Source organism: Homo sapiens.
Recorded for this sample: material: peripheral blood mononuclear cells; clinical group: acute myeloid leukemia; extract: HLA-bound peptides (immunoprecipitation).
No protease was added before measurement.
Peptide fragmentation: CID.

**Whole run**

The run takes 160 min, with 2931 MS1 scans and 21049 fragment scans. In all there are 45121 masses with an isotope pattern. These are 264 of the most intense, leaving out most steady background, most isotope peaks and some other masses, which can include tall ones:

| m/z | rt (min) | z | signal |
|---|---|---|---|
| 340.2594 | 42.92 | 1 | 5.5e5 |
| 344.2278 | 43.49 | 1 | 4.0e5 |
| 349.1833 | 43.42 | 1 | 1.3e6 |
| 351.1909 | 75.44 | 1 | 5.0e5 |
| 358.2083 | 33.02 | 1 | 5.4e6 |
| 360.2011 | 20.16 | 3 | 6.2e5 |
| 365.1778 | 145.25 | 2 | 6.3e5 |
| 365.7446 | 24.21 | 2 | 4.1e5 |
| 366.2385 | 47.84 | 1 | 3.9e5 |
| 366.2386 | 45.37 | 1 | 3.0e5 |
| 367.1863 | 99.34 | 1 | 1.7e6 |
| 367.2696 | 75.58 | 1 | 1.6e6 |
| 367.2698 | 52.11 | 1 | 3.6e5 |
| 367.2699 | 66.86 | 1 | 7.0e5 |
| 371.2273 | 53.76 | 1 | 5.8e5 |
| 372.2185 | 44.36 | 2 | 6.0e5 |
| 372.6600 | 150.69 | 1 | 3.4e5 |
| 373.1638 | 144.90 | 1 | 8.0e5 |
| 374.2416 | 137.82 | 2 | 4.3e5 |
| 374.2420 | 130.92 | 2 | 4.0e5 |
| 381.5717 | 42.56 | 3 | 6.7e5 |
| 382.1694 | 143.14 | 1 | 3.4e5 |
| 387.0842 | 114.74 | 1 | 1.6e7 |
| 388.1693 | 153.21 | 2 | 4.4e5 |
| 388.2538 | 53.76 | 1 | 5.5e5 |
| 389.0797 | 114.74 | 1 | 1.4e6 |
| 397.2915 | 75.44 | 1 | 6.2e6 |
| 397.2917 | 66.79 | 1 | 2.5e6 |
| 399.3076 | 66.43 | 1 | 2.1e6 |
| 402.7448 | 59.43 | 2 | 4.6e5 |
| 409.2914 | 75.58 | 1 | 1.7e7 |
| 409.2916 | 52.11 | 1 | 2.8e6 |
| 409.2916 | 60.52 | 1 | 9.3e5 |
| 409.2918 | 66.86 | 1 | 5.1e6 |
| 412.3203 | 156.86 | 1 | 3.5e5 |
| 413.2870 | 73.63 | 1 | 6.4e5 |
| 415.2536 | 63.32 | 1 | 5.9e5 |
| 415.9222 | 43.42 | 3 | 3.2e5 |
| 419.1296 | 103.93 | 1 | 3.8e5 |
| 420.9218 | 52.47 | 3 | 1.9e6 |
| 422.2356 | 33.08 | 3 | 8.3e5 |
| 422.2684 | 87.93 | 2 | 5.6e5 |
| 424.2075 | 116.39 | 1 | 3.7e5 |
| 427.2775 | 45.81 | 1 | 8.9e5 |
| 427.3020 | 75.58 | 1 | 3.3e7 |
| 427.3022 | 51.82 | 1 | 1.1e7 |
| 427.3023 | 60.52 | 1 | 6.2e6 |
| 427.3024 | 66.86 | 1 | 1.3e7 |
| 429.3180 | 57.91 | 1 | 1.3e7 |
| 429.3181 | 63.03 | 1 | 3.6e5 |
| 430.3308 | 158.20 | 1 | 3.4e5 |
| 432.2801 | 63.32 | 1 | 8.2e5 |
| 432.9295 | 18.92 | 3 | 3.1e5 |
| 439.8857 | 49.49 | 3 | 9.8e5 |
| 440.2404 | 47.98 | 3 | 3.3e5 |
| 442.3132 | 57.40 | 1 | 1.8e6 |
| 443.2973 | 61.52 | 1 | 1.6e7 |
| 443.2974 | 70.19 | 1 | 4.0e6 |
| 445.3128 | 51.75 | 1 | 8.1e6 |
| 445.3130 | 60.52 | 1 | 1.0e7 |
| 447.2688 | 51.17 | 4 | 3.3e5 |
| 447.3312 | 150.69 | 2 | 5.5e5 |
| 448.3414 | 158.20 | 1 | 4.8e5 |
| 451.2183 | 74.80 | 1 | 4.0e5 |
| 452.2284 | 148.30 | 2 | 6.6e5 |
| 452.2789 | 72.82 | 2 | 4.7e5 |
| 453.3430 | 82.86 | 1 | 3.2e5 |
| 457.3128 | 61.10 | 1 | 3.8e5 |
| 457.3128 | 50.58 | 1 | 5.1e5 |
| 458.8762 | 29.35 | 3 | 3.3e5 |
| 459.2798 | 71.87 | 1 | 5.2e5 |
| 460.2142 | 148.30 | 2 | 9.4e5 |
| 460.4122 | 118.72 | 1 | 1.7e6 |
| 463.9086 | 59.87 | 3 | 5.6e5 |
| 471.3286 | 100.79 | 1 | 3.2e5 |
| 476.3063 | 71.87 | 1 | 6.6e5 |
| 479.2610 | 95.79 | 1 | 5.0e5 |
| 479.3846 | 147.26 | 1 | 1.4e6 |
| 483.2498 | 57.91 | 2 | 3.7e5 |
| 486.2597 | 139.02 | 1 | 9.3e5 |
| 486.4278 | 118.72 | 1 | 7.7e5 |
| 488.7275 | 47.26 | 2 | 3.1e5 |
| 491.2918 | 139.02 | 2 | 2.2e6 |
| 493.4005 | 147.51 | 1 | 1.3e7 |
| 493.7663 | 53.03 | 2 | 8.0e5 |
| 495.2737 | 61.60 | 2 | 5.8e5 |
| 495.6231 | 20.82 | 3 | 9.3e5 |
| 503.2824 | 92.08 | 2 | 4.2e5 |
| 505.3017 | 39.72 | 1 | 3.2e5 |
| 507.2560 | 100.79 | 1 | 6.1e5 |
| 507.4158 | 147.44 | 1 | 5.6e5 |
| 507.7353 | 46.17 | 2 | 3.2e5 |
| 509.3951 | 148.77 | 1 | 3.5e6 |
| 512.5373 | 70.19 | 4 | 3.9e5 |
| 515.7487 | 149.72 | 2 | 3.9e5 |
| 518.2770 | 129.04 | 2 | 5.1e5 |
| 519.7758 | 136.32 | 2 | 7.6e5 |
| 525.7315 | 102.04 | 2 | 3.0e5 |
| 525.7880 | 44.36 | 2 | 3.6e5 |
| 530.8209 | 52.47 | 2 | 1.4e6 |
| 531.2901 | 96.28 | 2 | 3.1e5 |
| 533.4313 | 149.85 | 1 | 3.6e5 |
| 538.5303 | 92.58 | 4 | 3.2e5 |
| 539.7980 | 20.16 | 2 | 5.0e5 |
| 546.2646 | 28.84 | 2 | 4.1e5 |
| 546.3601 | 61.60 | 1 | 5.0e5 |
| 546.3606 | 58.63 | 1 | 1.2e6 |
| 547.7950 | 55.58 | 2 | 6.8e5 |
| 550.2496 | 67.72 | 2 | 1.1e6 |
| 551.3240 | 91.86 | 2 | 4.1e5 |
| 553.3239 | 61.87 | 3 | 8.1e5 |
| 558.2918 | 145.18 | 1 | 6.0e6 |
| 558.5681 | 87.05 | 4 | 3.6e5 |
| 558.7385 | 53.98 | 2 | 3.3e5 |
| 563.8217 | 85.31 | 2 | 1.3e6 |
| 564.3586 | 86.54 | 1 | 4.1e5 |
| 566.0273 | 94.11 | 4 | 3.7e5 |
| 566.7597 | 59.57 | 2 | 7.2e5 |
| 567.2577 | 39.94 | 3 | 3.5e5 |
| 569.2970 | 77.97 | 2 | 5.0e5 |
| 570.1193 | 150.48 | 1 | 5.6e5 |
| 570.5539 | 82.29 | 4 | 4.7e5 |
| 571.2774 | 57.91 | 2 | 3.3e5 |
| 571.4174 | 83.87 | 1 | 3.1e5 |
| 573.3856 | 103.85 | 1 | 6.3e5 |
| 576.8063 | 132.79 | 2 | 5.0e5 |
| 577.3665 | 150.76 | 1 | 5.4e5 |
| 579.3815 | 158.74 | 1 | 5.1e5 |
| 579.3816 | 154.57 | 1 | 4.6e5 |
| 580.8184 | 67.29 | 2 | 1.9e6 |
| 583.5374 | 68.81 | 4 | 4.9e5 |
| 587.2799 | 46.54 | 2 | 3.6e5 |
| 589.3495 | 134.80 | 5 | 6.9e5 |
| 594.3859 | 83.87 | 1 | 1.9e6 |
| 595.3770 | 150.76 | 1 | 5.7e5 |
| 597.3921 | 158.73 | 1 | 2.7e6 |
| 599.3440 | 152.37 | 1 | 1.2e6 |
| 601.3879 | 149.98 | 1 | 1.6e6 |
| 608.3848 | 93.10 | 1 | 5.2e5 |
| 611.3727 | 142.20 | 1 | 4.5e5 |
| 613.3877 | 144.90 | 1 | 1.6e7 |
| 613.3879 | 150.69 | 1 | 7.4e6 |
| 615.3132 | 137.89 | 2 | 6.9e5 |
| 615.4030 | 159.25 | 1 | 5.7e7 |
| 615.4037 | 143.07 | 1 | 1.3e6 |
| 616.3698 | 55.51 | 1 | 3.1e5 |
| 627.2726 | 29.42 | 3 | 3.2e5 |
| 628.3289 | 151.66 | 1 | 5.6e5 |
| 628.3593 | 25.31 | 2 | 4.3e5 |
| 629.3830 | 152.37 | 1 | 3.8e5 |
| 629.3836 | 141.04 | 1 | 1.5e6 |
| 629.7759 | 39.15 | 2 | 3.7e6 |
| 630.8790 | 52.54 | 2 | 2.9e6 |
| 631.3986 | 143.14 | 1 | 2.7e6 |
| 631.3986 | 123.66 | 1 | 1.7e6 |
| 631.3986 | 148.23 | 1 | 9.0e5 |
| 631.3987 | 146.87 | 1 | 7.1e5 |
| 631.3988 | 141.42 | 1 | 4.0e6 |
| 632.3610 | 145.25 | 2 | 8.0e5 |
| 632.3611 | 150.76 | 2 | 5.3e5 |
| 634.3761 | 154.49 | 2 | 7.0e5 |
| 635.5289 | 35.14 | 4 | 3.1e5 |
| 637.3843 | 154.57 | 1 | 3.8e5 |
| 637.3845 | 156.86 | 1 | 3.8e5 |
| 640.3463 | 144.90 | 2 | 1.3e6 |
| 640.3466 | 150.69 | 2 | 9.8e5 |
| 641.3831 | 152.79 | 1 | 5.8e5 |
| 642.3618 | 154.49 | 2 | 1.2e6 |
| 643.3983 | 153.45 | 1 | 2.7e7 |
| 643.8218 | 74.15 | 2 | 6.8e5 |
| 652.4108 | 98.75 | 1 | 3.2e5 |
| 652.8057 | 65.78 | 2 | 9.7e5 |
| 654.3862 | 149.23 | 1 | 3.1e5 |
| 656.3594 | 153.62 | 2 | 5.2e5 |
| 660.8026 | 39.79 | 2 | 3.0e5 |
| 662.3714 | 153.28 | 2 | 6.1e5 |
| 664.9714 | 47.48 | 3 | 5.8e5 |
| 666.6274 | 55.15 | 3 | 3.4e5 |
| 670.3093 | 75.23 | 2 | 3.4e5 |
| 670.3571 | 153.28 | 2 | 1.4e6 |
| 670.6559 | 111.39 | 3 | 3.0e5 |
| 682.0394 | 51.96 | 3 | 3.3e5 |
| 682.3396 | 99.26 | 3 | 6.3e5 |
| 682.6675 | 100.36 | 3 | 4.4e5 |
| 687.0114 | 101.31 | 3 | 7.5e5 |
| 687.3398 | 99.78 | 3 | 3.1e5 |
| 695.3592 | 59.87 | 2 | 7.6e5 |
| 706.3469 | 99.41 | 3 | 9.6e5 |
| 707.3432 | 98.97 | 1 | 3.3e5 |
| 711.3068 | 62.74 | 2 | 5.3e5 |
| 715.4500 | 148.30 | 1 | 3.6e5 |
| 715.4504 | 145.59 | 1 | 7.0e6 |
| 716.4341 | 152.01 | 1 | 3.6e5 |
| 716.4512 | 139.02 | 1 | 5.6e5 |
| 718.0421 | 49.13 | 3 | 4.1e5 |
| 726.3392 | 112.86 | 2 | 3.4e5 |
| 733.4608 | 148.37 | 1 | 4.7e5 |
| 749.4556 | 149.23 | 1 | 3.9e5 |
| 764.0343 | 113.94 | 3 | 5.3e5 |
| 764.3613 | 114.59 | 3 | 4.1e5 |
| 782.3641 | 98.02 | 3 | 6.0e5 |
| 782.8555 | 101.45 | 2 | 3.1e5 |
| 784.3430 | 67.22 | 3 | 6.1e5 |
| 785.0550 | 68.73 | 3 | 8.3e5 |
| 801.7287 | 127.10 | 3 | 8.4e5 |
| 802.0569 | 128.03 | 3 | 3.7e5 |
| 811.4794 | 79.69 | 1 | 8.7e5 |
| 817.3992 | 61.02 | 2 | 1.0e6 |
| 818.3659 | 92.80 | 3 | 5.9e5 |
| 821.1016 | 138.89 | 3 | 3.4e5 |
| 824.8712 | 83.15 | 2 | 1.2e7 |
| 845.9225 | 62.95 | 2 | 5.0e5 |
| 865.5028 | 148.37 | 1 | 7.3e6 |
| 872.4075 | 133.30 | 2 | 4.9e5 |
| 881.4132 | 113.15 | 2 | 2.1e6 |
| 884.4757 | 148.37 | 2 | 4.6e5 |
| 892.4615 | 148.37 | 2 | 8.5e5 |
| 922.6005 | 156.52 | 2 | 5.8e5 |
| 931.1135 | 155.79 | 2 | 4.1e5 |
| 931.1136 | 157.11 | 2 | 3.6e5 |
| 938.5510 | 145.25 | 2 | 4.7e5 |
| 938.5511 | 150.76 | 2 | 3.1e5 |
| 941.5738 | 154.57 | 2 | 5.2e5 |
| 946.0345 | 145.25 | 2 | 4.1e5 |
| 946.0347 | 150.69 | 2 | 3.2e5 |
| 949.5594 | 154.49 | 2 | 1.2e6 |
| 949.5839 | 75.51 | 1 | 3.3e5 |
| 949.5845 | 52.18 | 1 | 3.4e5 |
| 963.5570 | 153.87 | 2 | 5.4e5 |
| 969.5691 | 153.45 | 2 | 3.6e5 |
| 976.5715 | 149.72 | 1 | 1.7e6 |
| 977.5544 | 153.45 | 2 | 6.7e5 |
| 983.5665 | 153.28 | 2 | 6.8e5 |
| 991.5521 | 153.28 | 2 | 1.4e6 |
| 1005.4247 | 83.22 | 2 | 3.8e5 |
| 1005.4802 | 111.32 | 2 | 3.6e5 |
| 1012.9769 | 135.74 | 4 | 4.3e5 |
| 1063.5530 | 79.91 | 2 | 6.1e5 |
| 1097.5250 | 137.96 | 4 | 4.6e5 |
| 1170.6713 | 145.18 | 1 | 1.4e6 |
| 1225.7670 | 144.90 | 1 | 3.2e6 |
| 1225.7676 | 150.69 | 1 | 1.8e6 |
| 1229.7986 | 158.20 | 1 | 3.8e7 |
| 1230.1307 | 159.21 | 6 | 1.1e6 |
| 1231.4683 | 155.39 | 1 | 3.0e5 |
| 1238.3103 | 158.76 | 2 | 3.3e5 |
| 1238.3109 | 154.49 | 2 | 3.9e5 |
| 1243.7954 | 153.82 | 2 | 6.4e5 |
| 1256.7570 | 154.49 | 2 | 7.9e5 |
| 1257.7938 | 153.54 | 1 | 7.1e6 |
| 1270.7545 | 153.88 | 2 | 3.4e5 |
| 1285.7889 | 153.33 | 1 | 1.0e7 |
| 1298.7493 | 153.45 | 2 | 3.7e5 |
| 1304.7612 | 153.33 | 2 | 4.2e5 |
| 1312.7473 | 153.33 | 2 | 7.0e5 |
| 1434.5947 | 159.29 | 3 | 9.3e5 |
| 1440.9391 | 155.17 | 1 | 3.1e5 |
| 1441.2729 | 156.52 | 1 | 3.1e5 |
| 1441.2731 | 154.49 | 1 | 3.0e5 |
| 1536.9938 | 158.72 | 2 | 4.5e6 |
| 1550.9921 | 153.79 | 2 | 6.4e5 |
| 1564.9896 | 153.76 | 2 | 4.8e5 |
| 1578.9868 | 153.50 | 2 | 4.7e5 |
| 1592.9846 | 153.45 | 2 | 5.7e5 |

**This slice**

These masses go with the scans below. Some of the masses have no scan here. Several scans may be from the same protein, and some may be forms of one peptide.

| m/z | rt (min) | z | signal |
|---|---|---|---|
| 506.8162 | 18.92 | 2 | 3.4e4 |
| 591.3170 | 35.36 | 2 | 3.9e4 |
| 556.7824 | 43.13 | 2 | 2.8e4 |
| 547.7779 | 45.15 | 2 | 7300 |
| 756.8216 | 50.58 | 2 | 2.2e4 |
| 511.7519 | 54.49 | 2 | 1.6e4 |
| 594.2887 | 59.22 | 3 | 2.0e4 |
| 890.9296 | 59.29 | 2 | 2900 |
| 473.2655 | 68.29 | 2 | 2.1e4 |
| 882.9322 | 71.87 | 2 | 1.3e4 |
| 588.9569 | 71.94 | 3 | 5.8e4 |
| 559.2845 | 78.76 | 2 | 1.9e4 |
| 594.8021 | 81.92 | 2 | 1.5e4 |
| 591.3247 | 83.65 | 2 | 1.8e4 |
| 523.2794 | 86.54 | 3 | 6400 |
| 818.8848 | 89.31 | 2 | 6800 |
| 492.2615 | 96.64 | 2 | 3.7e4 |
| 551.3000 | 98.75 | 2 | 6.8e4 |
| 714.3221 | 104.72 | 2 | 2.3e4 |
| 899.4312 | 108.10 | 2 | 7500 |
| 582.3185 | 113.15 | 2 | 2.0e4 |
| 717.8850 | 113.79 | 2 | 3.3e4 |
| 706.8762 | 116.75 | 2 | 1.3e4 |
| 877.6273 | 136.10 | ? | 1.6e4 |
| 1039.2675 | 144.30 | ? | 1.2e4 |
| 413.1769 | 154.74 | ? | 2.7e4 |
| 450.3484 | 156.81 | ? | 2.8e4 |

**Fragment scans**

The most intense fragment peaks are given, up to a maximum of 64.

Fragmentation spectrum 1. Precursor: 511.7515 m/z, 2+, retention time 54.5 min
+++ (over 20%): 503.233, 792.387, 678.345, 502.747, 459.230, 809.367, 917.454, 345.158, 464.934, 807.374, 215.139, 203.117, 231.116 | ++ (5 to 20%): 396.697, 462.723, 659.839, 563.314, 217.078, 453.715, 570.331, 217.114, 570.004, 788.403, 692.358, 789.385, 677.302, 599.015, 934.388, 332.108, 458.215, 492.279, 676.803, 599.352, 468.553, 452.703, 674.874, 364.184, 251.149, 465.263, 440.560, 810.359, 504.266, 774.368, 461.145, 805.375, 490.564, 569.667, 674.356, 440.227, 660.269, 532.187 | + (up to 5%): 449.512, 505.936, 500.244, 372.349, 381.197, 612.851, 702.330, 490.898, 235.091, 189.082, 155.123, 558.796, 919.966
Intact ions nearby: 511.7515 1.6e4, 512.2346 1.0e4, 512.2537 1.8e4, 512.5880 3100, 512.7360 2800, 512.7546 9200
Proposed sequence: VMNPKFAES
Assignment confidence: 95%
Peak annotations: {"y2": 235.091, "y6": 678.345, "y7": 792.387, "y7^2": 396.697, "b2": 231.116, "b3": 345.158, "b8": 917.454, "b8^2": 459.230, "p-18^2": 502.747, "p-17^2": 503.233}

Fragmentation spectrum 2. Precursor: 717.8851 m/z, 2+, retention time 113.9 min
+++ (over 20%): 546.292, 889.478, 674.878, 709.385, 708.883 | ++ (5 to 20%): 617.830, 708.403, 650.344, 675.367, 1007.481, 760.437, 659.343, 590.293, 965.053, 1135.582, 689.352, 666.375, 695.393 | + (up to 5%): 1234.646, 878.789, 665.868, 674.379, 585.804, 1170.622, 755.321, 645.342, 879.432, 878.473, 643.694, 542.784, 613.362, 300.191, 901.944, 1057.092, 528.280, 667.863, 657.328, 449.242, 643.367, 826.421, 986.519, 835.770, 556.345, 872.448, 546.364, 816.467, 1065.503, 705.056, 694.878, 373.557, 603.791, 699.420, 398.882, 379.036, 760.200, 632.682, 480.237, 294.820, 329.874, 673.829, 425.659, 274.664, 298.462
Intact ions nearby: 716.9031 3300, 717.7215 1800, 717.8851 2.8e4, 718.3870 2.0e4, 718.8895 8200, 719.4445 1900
Proposed sequence: TVVKQGFEPPSFV
Assignment confidence: 99%
Peak annotations: {"y4": 449.242, "y5": 546.292, "y8": 879.432, "y9": 1007.481, "y10": 1135.582, "y11": 1234.646, "y11^2": 617.830, "b3": 300.191, "b5": 556.345, "b6": 613.362, "b7": 760.437, "b8": 889.478, "b9": 986.519, "b11": 1170.622, "b11^2": 585.804, "b12^2": 659.343, "y5-18": 528.280, "y6-18": 657.328, "b8-17": 872.448, "b12-18^2": 650.344, "p-18^2": 708.883, "p-17^2": 709.385}

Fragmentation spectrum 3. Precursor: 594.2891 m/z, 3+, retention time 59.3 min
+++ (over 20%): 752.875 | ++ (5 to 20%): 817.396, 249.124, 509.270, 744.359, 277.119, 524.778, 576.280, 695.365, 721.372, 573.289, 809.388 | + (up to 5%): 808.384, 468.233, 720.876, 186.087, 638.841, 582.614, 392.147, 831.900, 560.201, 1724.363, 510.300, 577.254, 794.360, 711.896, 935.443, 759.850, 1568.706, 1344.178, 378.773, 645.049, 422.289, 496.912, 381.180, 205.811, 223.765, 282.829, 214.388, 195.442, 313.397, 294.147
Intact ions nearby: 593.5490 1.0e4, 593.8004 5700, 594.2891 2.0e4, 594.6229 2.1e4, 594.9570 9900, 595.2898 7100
Proposed sequence: FEDNAGVIVNNKGEM(+15.99)K
Assignment confidence: 90%
Peak annotations: {"y2": 294.147, "y8^2": 468.233, "y9^2": 524.778, "y13^2": 695.365, "y14^2": 752.875, "y15^2": 817.396, "b2": 277.119, "b3": 392.147, "b14^2": 744.359, "y14-64^2": 720.876, "y15-18^2": 808.384, "b5-17": 560.201, "a2": 249.124, "int NA": 186.087}

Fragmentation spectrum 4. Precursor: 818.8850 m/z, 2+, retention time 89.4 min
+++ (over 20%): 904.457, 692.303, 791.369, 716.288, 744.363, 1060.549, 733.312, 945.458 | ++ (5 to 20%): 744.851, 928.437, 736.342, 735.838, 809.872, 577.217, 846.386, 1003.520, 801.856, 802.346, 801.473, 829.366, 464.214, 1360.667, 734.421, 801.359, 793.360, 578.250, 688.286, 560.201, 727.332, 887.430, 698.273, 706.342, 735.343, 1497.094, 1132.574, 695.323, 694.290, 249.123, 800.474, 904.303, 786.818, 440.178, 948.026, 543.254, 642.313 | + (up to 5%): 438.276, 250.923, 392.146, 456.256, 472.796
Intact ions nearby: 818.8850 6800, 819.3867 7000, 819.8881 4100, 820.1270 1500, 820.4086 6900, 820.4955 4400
Proposed sequence: FEDNAGVIVNNKGEM
Assignment confidence: 99%
Peak annotations: {"y4": 464.214, "y5": 578.250, "y6": 692.303, "y7": 791.369, "y8": 904.457, "y9": 1003.520, "y10": 1060.549, "y13": 1360.667, "b3": 392.146, "b5": 577.217, "b7": 733.312, "b8": 846.386, "b9": 945.458, "b14^2": 744.363, "y8-17": 887.430, "y14-18^2": 736.342, "b5-17": 560.201, "b7-17": 716.288, "b8-17": 829.366, "b9-17": 928.437, "b12-18^2": 642.313, "b14-18^2": 735.343, "b14-17^2": 735.838, "a2": 249.123, "p-18^2": 809.872, "int VNNK": 456.256}

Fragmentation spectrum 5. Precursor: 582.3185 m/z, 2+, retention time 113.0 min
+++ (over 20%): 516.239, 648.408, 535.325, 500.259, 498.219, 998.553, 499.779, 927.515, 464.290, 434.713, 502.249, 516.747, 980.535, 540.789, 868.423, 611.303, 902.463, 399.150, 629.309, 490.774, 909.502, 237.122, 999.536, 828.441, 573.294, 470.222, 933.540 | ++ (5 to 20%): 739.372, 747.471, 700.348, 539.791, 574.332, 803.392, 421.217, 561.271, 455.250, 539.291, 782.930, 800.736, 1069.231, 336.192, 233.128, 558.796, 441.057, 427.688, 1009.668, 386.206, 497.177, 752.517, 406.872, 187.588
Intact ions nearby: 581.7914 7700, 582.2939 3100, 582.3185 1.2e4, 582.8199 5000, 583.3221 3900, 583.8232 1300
Proposed sequence: ETADVIAKVAF
Assignment confidence: 99%
Peak annotations: {"y2": 237.122, "y3": 336.192, "y4": 464.290, "y5": 535.325, "y6": 648.408, "y7": 747.471, "y9": 933.540, "b5": 516.239, "b6": 629.309, "b7": 700.348, "b8": 828.441, "b9": 927.515, "b10": 998.553, "b10^2": 499.779, "b4-18": 399.150, "b5-18": 498.219, "b6-18": 611.303, "b9-18": 909.502, "b9-18^2": 455.250, "b10-18": 980.535, "b10-18^2": 490.774}

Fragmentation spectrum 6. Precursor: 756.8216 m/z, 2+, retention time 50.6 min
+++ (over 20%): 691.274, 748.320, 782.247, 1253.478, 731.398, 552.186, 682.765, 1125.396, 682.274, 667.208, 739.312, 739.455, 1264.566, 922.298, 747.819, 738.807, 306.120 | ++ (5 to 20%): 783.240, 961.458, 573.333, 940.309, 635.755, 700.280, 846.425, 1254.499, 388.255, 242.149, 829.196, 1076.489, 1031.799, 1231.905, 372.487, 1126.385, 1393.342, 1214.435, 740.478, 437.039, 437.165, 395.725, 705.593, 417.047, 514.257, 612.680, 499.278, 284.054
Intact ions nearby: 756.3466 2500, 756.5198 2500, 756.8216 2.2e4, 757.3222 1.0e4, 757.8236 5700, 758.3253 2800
Proposed sequence: (-17.03)-QHGMDDDGTGQKQI
Assignment confidence: 99%
Peak annotations: {"y3": 388.255, "y5": 573.333, "y7": 731.398, "y8": 846.425, "y9": 961.458, "y10": 1076.489, "y12": 1264.566, "b3": 306.120, "b4": 437.165, "b5": 552.186, "b6": 667.208, "b7": 782.247, "b9": 940.309, "b11": 1125.396, "b12": 1253.478, "b13^2": 691.274, "y2-18": 242.149, "y4-17": 499.278, "b9-18": 922.298, "b13-18^2": 682.274, "b13-17^2": 682.765, "p-18^2": 747.819, "p-17^2": 748.320}

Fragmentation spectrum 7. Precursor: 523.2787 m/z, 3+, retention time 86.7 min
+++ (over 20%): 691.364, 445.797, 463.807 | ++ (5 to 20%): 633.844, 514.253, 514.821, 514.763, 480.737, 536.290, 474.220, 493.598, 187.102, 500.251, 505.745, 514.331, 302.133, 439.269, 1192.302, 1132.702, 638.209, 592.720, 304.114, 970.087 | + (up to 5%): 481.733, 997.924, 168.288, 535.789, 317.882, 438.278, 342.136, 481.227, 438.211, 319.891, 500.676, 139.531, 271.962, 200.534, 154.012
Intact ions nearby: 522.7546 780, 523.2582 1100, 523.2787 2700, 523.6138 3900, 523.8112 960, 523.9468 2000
Proposed sequence: WRIEGSNKVPVDPA
Assignment confidence: 60%
Competing matches: none of these - 40%
Peak annotations: {"y3": 302.133, "b9^2": 535.789, "b11^2": 633.844, "b12^2": 691.364, "int NKVP": 439.269}

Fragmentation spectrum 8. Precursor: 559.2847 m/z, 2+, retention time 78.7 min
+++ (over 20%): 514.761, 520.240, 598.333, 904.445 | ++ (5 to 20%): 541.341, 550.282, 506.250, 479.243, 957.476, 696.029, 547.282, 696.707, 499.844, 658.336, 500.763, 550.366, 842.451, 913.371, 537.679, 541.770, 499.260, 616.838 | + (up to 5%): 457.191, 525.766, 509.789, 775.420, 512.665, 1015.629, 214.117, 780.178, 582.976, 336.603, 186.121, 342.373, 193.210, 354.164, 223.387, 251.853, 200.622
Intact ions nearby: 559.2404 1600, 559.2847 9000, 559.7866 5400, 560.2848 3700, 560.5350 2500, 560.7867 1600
Proposed sequence: NVERVPFDAA
Assignment confidence: 99%
Peak annotations: {"y5": 520.240, "y7": 775.420, "y8": 904.445, "b2": 214.117, "b4": 499.260, "b5": 598.333, "b7": 842.451, "b8": 957.476, "b8^2": 479.243, "b9^2": 514.761, "b9-17^2": 506.250, "a2": 186.121, "p-18^2": 550.282}

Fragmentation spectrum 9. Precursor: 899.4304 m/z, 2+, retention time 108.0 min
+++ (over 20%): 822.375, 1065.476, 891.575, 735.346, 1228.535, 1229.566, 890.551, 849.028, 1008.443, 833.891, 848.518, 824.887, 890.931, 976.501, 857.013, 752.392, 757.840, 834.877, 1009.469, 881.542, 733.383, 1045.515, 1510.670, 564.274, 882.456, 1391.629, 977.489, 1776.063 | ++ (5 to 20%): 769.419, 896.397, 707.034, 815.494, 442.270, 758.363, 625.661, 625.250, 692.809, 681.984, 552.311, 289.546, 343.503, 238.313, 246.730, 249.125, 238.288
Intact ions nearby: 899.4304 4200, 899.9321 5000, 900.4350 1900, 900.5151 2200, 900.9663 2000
Proposed sequence: ALVASQYGWSGNM(+15.99)ERI
Assignment confidence: 99%
Peak annotations: {"y4": 564.274, "y6": 735.346, "y7": 822.375, "y8": 1008.443, "y9": 1065.476, "y10": 1228.535, "y13^2": 757.840, "b5": 442.270, "b7": 733.383, "b9": 976.501, "b14": 1510.670, "b15^2": 833.891, "b6-18": 552.311, "b10-18": 1045.515, "b15-18^2": 824.887, "p-17^2": 890.931}

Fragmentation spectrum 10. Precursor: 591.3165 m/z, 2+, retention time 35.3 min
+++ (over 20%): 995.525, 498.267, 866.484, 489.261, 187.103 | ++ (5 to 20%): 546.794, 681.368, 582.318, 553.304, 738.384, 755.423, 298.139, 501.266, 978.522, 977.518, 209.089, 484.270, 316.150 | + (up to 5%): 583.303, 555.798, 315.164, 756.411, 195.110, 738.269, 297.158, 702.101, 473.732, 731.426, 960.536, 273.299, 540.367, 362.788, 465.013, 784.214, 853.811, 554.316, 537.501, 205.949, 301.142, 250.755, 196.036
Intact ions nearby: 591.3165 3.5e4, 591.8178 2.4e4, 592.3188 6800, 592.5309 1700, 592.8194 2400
Proposed sequence: (-17.03)-QSRVVQGKEPA
Assignment confidence: 99%
Peak annotations: {"y3": 316.150, "y5": 501.266, "y6^2": 315.164, "b5": 553.304, "b6": 681.368, "b7": 738.384, "b8": 866.484, "b9": 995.525, "b9^2": 498.267, "b10^2": 546.794, "y3-18": 298.139, "b9-18": 977.518, "b9-18^2": 489.261, "b9-18 iso1": 978.522}

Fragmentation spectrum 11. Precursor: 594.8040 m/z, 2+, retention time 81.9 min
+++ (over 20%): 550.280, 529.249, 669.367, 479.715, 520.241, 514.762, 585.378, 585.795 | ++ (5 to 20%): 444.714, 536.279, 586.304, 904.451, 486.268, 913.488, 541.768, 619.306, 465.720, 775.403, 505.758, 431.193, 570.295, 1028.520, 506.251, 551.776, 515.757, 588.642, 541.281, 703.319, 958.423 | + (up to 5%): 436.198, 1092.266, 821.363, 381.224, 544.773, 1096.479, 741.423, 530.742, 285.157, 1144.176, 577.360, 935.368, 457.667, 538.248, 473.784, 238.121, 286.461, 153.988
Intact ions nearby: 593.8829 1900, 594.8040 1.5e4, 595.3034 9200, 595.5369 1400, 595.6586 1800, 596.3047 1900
Against scan 8, the neutral mass is about 71.04 Da heavier. Recurring here: that scan's y5, y7 and y8. Moved by the same mass: scan 8's b2 to 285.157 (b3 here), b4 to 570.295 (b5 here), b5 to 669.367 (b6 here), b7 to 913.488 (b8 here), b8 to 1028.520 (b9 here).
Proposed sequence: ANVERVPFDAA
Assignment confidence: 99%
Peak annotations: {"y5": 520.241, "y6": 619.306, "y7": 775.403, "y8": 904.451, "b3": 285.157, "b5": 570.295, "b6": 669.367, "b8": 913.488, "b9": 1028.520, "b9^2": 514.762, "b10^2": 550.280, "b9-18^2": 505.758, "b9-17^2": 506.251, "b10-18^2": 541.281, "b10-17^2": 541.768, "p-18^2": 585.795, "int PFDA": 431.193}

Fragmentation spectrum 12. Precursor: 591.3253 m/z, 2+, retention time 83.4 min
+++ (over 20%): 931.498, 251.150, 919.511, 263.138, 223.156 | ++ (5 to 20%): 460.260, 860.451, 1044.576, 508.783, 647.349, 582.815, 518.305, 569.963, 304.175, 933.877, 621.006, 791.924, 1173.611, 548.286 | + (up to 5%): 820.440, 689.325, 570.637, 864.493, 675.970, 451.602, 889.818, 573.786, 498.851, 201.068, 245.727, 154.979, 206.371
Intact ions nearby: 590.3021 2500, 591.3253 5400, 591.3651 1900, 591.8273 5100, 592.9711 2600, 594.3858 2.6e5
Proposed sequence: HIANVERVPF
Assignment confidence: 99%
Peak annotations: {"y2": 263.138, "y4": 518.305, "y5": 647.349, "y7": 860.451, "y8": 931.498, "y9": 1044.576, "b2": 251.150, "b7": 820.440, "b8": 919.511, "b8^2": 460.260, "b9^2": 508.783, "b3-18": 304.175, "a2": 223.156, "p-17^2": 582.815}

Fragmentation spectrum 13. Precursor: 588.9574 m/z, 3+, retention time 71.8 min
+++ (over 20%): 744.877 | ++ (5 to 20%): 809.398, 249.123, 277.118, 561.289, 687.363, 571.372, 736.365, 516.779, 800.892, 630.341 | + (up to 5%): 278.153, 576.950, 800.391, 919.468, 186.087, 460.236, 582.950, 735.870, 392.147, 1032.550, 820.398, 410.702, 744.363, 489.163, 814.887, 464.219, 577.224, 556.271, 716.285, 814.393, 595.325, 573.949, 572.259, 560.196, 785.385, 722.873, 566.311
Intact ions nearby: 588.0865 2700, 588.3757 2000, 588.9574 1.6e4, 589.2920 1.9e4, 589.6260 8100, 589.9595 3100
Against scan 3, the neutral mass is about 16.00 Da lighter. The peaks in common include that scan's b2, b3 and b14^2. Shifted by that mass, divided by the ion's charge: scan 3's y2 to 278.153, y8^2 to 460.236, y9^2 to 516.779, y13^2 to 687.363, y14^2 to 744.877.
Proposed sequence: FEDNAGVIVNNKGEMK
Assignment confidence: 99%
Peak annotations: {"y2": 278.153, "y4": 464.219, "y7": 820.398, "y7^2": 410.702, "y8": 919.468, "y8^2": 460.236, "y9": 1032.550, "y9^2": 516.779, "y10^2": 566.311, "y12^2": 630.341, "y13^2": 687.363, "y14^2": 744.877, "y15^2": 809.398, "b2": 277.118, "b3": 392.147, "b5": 577.224, "b14^2": 744.363, "y14-18^2": 735.870, "y14-17^2": 736.365, "y15-18^2": 800.391, "y15-17^2": 800.892, "b4-17": 489.163, "b5-17": 560.196, "b7-17": 716.285, "a2": 249.123, "p-18^3": 582.950, "int NA": 186.087}

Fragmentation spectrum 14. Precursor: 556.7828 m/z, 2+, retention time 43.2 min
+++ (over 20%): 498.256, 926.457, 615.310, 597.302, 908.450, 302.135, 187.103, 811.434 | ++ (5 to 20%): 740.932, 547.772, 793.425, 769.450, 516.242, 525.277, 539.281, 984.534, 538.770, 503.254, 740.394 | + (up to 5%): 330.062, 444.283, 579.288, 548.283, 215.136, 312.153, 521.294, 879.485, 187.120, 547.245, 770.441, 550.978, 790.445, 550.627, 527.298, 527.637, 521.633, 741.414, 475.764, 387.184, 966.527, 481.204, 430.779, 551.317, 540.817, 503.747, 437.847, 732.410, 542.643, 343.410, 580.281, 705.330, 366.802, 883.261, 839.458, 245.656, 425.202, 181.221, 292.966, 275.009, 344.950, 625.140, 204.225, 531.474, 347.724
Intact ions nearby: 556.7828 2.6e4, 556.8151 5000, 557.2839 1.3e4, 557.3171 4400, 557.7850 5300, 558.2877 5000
Proposed sequence: EGSNKVPVDPA
Assignment confidence: 98%
Peak annotations: {"y3": 302.135, "y5": 498.256, "y8": 839.458, "b5": 516.242, "b6": 615.310, "b8": 811.434, "b9": 926.457, "b6-18": 597.302, "b8-18": 793.425, "b9-18": 908.450, "b10-18^2": 503.254, "b10-17^2": 503.747, "p-18^2": 547.772, "int PVD": 312.153}

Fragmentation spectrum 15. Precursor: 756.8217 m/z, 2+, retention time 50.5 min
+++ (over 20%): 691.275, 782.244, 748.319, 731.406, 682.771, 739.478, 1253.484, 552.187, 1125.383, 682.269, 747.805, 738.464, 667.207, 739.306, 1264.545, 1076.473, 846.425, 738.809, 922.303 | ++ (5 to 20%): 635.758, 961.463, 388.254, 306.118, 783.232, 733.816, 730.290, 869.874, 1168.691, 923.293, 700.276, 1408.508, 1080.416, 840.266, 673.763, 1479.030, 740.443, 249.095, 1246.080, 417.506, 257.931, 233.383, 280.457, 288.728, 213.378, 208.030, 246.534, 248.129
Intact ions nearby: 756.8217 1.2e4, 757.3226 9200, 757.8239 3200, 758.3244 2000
Same precursor as scan 6 and at about the same time. Recurring here: that scan's b12, b13^2, y3, y7, y8, y9, y10 and y12.
Proposed sequence: (-17.03)-QHGMDDDGTGQKQI
Assignment confidence: 99%
Peak annotations: {"y3": 388.254, "y7": 731.406, "y8": 846.425, "y9": 961.463, "y10": 1076.473, "y12": 1264.545, "b2": 249.095, "b3": 306.118, "b5": 552.187, "b6": 667.207, "b7": 782.244, "b11": 1125.383, "b12": 1253.484, "b13^2": 691.275, "b9-18": 922.303, "b9-17": 923.293, "b13-18^2": 682.269, "b13-17^2": 682.771, "p-18^2": 747.805, "p-17^2": 748.319}

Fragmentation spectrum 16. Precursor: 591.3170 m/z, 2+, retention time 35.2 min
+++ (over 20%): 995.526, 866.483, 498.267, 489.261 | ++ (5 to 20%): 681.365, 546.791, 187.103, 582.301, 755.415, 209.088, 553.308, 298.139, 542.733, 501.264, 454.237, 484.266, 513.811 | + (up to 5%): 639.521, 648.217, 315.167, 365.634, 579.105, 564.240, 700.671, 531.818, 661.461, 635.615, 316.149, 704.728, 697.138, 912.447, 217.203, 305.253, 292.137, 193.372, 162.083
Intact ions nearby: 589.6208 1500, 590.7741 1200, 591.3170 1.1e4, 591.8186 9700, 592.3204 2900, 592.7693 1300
Same precursor as scan 10 and at about the same time. Shared peaks include that scan's b6, b8, b9, b9^2, b10^2, y3, y5 and y6^2.
Proposed sequence: (-17.03)-QSRVVQGKEPA
Assignment confidence: 99%
Peak annotations: {"y3": 316.149, "y5": 501.264, "y6^2": 315.167, "b4": 454.237, "b5": 553.308, "b6": 681.365, "b8": 866.483, "b9": 995.526, "b9^2": 498.267, "b10^2": 546.791, "y3-18": 298.139, "b9-18^2": 489.261}

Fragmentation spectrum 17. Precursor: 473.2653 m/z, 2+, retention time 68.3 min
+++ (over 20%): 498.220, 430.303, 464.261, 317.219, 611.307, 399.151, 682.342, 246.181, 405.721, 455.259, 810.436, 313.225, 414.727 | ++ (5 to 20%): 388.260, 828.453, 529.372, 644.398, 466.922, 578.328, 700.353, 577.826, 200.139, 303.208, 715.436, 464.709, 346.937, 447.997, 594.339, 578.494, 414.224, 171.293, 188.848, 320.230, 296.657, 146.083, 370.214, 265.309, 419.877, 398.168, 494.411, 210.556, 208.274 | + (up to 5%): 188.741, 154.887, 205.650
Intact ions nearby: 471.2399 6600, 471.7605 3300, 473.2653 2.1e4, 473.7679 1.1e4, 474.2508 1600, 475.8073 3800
Relative to scan 5, this peptide measures about 218.11 Da lighter. Recurring here: that scan's b7 and b8. Shifted by that mass: scan 5's y4 to 246.181 (y2 here), y5 to 317.219 (y3 here), y6 to 430.303 (y4 here), y7 to 529.372 (y5 here), y9 to 715.436 (y7 here).
Proposed sequence: ETADVIAKV
Assignment confidence: 99%
Peak annotations: {"y2": 246.181, "y3": 317.219, "y4": 430.303, "y5": 529.372, "y6": 644.398, "y7": 715.436, "b7": 700.353, "b8": 828.453, "b8^2": 414.727, "b4-18": 399.151, "b5-18": 498.220, "b6-18": 611.307, "b7-18": 682.342, "b8-18": 810.436, "b8-18^2": 405.721, "p-18^2": 464.261, "int AK": 200.139, "int IAK": 313.225}

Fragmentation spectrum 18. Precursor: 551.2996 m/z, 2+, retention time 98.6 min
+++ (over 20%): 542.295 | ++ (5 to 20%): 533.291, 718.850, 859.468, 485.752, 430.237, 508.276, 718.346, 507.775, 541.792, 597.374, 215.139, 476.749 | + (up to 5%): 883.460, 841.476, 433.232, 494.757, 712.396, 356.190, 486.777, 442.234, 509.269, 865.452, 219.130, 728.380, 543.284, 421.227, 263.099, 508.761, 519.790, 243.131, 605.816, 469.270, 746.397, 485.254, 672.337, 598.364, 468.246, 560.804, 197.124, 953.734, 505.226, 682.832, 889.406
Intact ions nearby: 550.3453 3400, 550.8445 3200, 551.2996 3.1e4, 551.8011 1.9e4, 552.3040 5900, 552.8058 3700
Proposed sequence: EIFDKIHSL
Assignment confidence: 99%
Peak annotations: {"y2": 219.130, "y3": 356.190, "y4": 469.270, "y5": 597.374, "y6": 712.396, "y7": 859.468, "y7^2": 430.237, "y8^2": 486.777, "b2": 243.131, "b4": 505.226, "b6": 746.397, "b7": 883.460, "b7^2": 442.234, "b8^2": 485.752, "y7-18^2": 421.227, "b6-18": 728.380, "b7-18": 865.452, "b7-18^2": 433.232, "b8-18^2": 476.749, "a2": 215.139, "p-18^2": 542.295, "int FD": 263.099}

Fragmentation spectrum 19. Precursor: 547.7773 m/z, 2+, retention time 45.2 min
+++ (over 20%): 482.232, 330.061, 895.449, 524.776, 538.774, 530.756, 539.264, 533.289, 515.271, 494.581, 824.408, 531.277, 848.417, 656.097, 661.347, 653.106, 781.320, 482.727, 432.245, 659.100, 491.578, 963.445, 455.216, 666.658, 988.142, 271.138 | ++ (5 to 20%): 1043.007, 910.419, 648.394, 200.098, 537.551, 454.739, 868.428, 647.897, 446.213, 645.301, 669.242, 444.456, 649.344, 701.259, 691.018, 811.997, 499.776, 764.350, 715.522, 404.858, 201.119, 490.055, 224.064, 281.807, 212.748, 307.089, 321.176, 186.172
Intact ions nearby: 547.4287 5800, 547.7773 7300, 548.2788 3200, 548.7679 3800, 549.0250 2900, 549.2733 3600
Proposed sequence: AQAYQTGKDI
Assignment confidence: 99%
Peak annotations: {"y4": 432.245, "y5": 533.289, "y6": 661.347, "y7": 824.408, "y8": 895.449, "b2": 200.098, "b3": 271.138, "b8": 848.417, "b9": 963.445, "b9^2": 482.232, "b6-18": 645.301, "p-18^2": 538.774, "p-17^2": 539.264}

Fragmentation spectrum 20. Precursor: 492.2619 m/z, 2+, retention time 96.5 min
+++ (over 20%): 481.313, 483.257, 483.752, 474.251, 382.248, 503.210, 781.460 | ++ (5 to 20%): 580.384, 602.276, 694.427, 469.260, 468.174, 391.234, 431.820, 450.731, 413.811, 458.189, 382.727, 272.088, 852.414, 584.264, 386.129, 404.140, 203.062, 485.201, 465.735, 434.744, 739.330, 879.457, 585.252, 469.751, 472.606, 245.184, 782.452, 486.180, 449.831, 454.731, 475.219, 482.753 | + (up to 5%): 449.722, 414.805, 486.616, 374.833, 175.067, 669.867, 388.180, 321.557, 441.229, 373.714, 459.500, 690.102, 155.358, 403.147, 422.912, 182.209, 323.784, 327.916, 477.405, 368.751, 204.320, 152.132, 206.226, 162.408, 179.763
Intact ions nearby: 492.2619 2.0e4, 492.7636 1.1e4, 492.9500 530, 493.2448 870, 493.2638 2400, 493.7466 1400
Proposed sequence: DSSNVVHLI
Assignment confidence: 99%
Peak annotations: {"y2": 245.184, "y3": 382.248, "y4": 481.313, "y5": 580.384, "y6": 694.427, "y7": 781.460, "y7^2": 391.234, "y8^2": 434.744, "b2": 203.062, "b4": 404.140, "b5": 503.210, "b6": 602.276, "b7": 739.330, "b8": 852.414, "b3-18": 272.088, "b4-18": 386.129, "b5-18": 485.201, "b5-17": 486.180, "b6-18": 584.264, "b6-17": 585.252, "p-18^2": 483.257, "p-17^2": 483.752, "int SSNV": 388.180}

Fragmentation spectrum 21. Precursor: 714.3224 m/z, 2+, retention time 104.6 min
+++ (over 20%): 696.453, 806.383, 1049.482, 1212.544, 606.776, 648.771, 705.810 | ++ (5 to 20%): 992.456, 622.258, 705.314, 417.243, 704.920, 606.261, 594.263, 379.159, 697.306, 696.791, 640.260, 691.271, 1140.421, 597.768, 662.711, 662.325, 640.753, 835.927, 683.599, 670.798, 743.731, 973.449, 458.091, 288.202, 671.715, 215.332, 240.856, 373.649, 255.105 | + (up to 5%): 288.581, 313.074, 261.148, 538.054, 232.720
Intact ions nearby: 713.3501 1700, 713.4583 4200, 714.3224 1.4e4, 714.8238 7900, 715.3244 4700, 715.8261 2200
Proposed sequence: SQYGWSGNMERI
Assignment confidence: 99%
Peak annotations: {"y2": 288.202, "y3": 417.243, "y5": 662.325, "y7": 806.383, "y8": 992.456, "y9": 1049.482, "y10": 1212.544, "y10^2": 606.776, "y11^2": 670.798, "b3": 379.159, "b5": 622.258, "b10": 1140.421, "b11^2": 648.771, "y10-18^2": 597.768, "b6-18": 691.271, "b11-17^2": 640.260, "a5": 594.263, "p-18^2": 705.314, "p-17^2": 705.810}

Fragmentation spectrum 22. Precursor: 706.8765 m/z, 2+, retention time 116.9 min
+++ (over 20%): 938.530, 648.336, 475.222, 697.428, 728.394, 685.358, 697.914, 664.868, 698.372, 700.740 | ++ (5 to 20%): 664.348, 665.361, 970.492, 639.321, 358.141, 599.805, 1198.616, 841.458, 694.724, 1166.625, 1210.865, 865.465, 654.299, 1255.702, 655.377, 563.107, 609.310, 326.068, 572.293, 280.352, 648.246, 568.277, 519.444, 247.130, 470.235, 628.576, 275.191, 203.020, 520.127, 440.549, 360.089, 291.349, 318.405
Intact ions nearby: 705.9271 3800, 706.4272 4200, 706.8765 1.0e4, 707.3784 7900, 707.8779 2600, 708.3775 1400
Proposed sequence: TLEVERPLPMEV
Assignment confidence: 99%
Peak annotations: {"y2": 247.130, "y4": 475.222, "y6": 685.358, "y7": 841.458, "y10": 1198.616, "y10^2": 599.805, "b5": 572.293, "b6": 728.394, "b8": 938.530, "b10": 1166.625, "b11^2": 648.336, "int PME": 358.141, "int PLPME": 568.277}

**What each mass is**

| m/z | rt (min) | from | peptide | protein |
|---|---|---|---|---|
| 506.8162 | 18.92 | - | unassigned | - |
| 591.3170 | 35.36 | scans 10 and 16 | (-17.03)-QSRVVQGKEPA | GSN |
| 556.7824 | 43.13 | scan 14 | EGSNKVPVDPA | GSN |
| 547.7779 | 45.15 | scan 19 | AQAYQTGKDI | HSP90B1 |
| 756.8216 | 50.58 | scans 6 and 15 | (-17.03)-QHGMDDDGTGQKQI | GSN |
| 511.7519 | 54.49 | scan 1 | VMNPKFAES | ITGB2 |
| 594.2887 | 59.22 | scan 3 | FEDNAGVIVNNKGEM(+15.99)K | RPL23 |
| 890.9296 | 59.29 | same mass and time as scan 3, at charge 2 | FEDNAGVIVNNKGEM(+15.99)K | RPL23 |
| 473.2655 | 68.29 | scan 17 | ETADVIAKV | TRAPPC3 |
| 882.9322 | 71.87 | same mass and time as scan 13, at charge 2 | FEDNAGVIVNNKGEMK | RPL23 |
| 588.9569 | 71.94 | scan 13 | FEDNAGVIVNNKGEMK | RPL23 |
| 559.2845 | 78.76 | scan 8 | NVERVPFDAA | GSN |
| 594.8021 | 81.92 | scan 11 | ANVERVPFDAA | GSN |
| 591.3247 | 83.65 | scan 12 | HIANVERVPF | GSN |
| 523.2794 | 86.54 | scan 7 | WRIEGSNKVPVDPA (uncertain) | GSN, if the peptide is right |
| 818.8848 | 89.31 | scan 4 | FEDNAGVIVNNKGEM | RPL23 |
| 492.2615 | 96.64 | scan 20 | DSSNVVHLI | ITGB2 |
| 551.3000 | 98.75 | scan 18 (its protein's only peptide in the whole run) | EIFDKIHSL | GLE1 (rests on one peptide) |
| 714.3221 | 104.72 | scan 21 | SQYGWSGNMERI | HSP90B1 (or a close relative) |
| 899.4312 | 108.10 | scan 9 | ALVASQYGWSGNM(+15.99)ERI | HSP90B1 (or a close relative) |
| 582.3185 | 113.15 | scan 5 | ETADVIAKVAF | TRAPPC3 |
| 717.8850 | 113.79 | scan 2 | TVVKQGFEPPSFV | GSN |
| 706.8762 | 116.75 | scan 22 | TLEVERPLPMEV | HDGF |
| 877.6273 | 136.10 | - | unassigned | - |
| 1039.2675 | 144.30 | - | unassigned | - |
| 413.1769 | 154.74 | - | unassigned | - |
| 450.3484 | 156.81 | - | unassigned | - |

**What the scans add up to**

- Scans 1 and 20: 2 peptides of Integrin beta-2 (ITGB2, P05107). These scans cover residues 348-356 and 761-769 of its 769 residues.
- Scans 2, 6, 8, 10, 11, 12, 14, 15 and 16: 7 peptides of Gelsolin (GSN, P06396). These scans cover residues 413-425, 436-449, 453-463, 523-533 and 745-757 of its 782 residues. Scan 7 may belong here too.
- Scans 3, 4 and 13: 2 peptides of Large ribosomal subunit protein uL14 (RPL23, P62829). These scans cover residues 98-113 of its 140 residues.
- Scans 5 and 17: 2 peptides of Trafficking protein particle complex subunit 3 (TRAPPC3, O43617). These scans cover residues 73-83 of its 180 residues.
- Scans 9, 19 and 21: 3 peptides of Endoplasmin (HSP90B1, P14625). These scans cover residues 646-661 and 664-673 of its 803 residues. 2 of the peptides could also come from a close relative.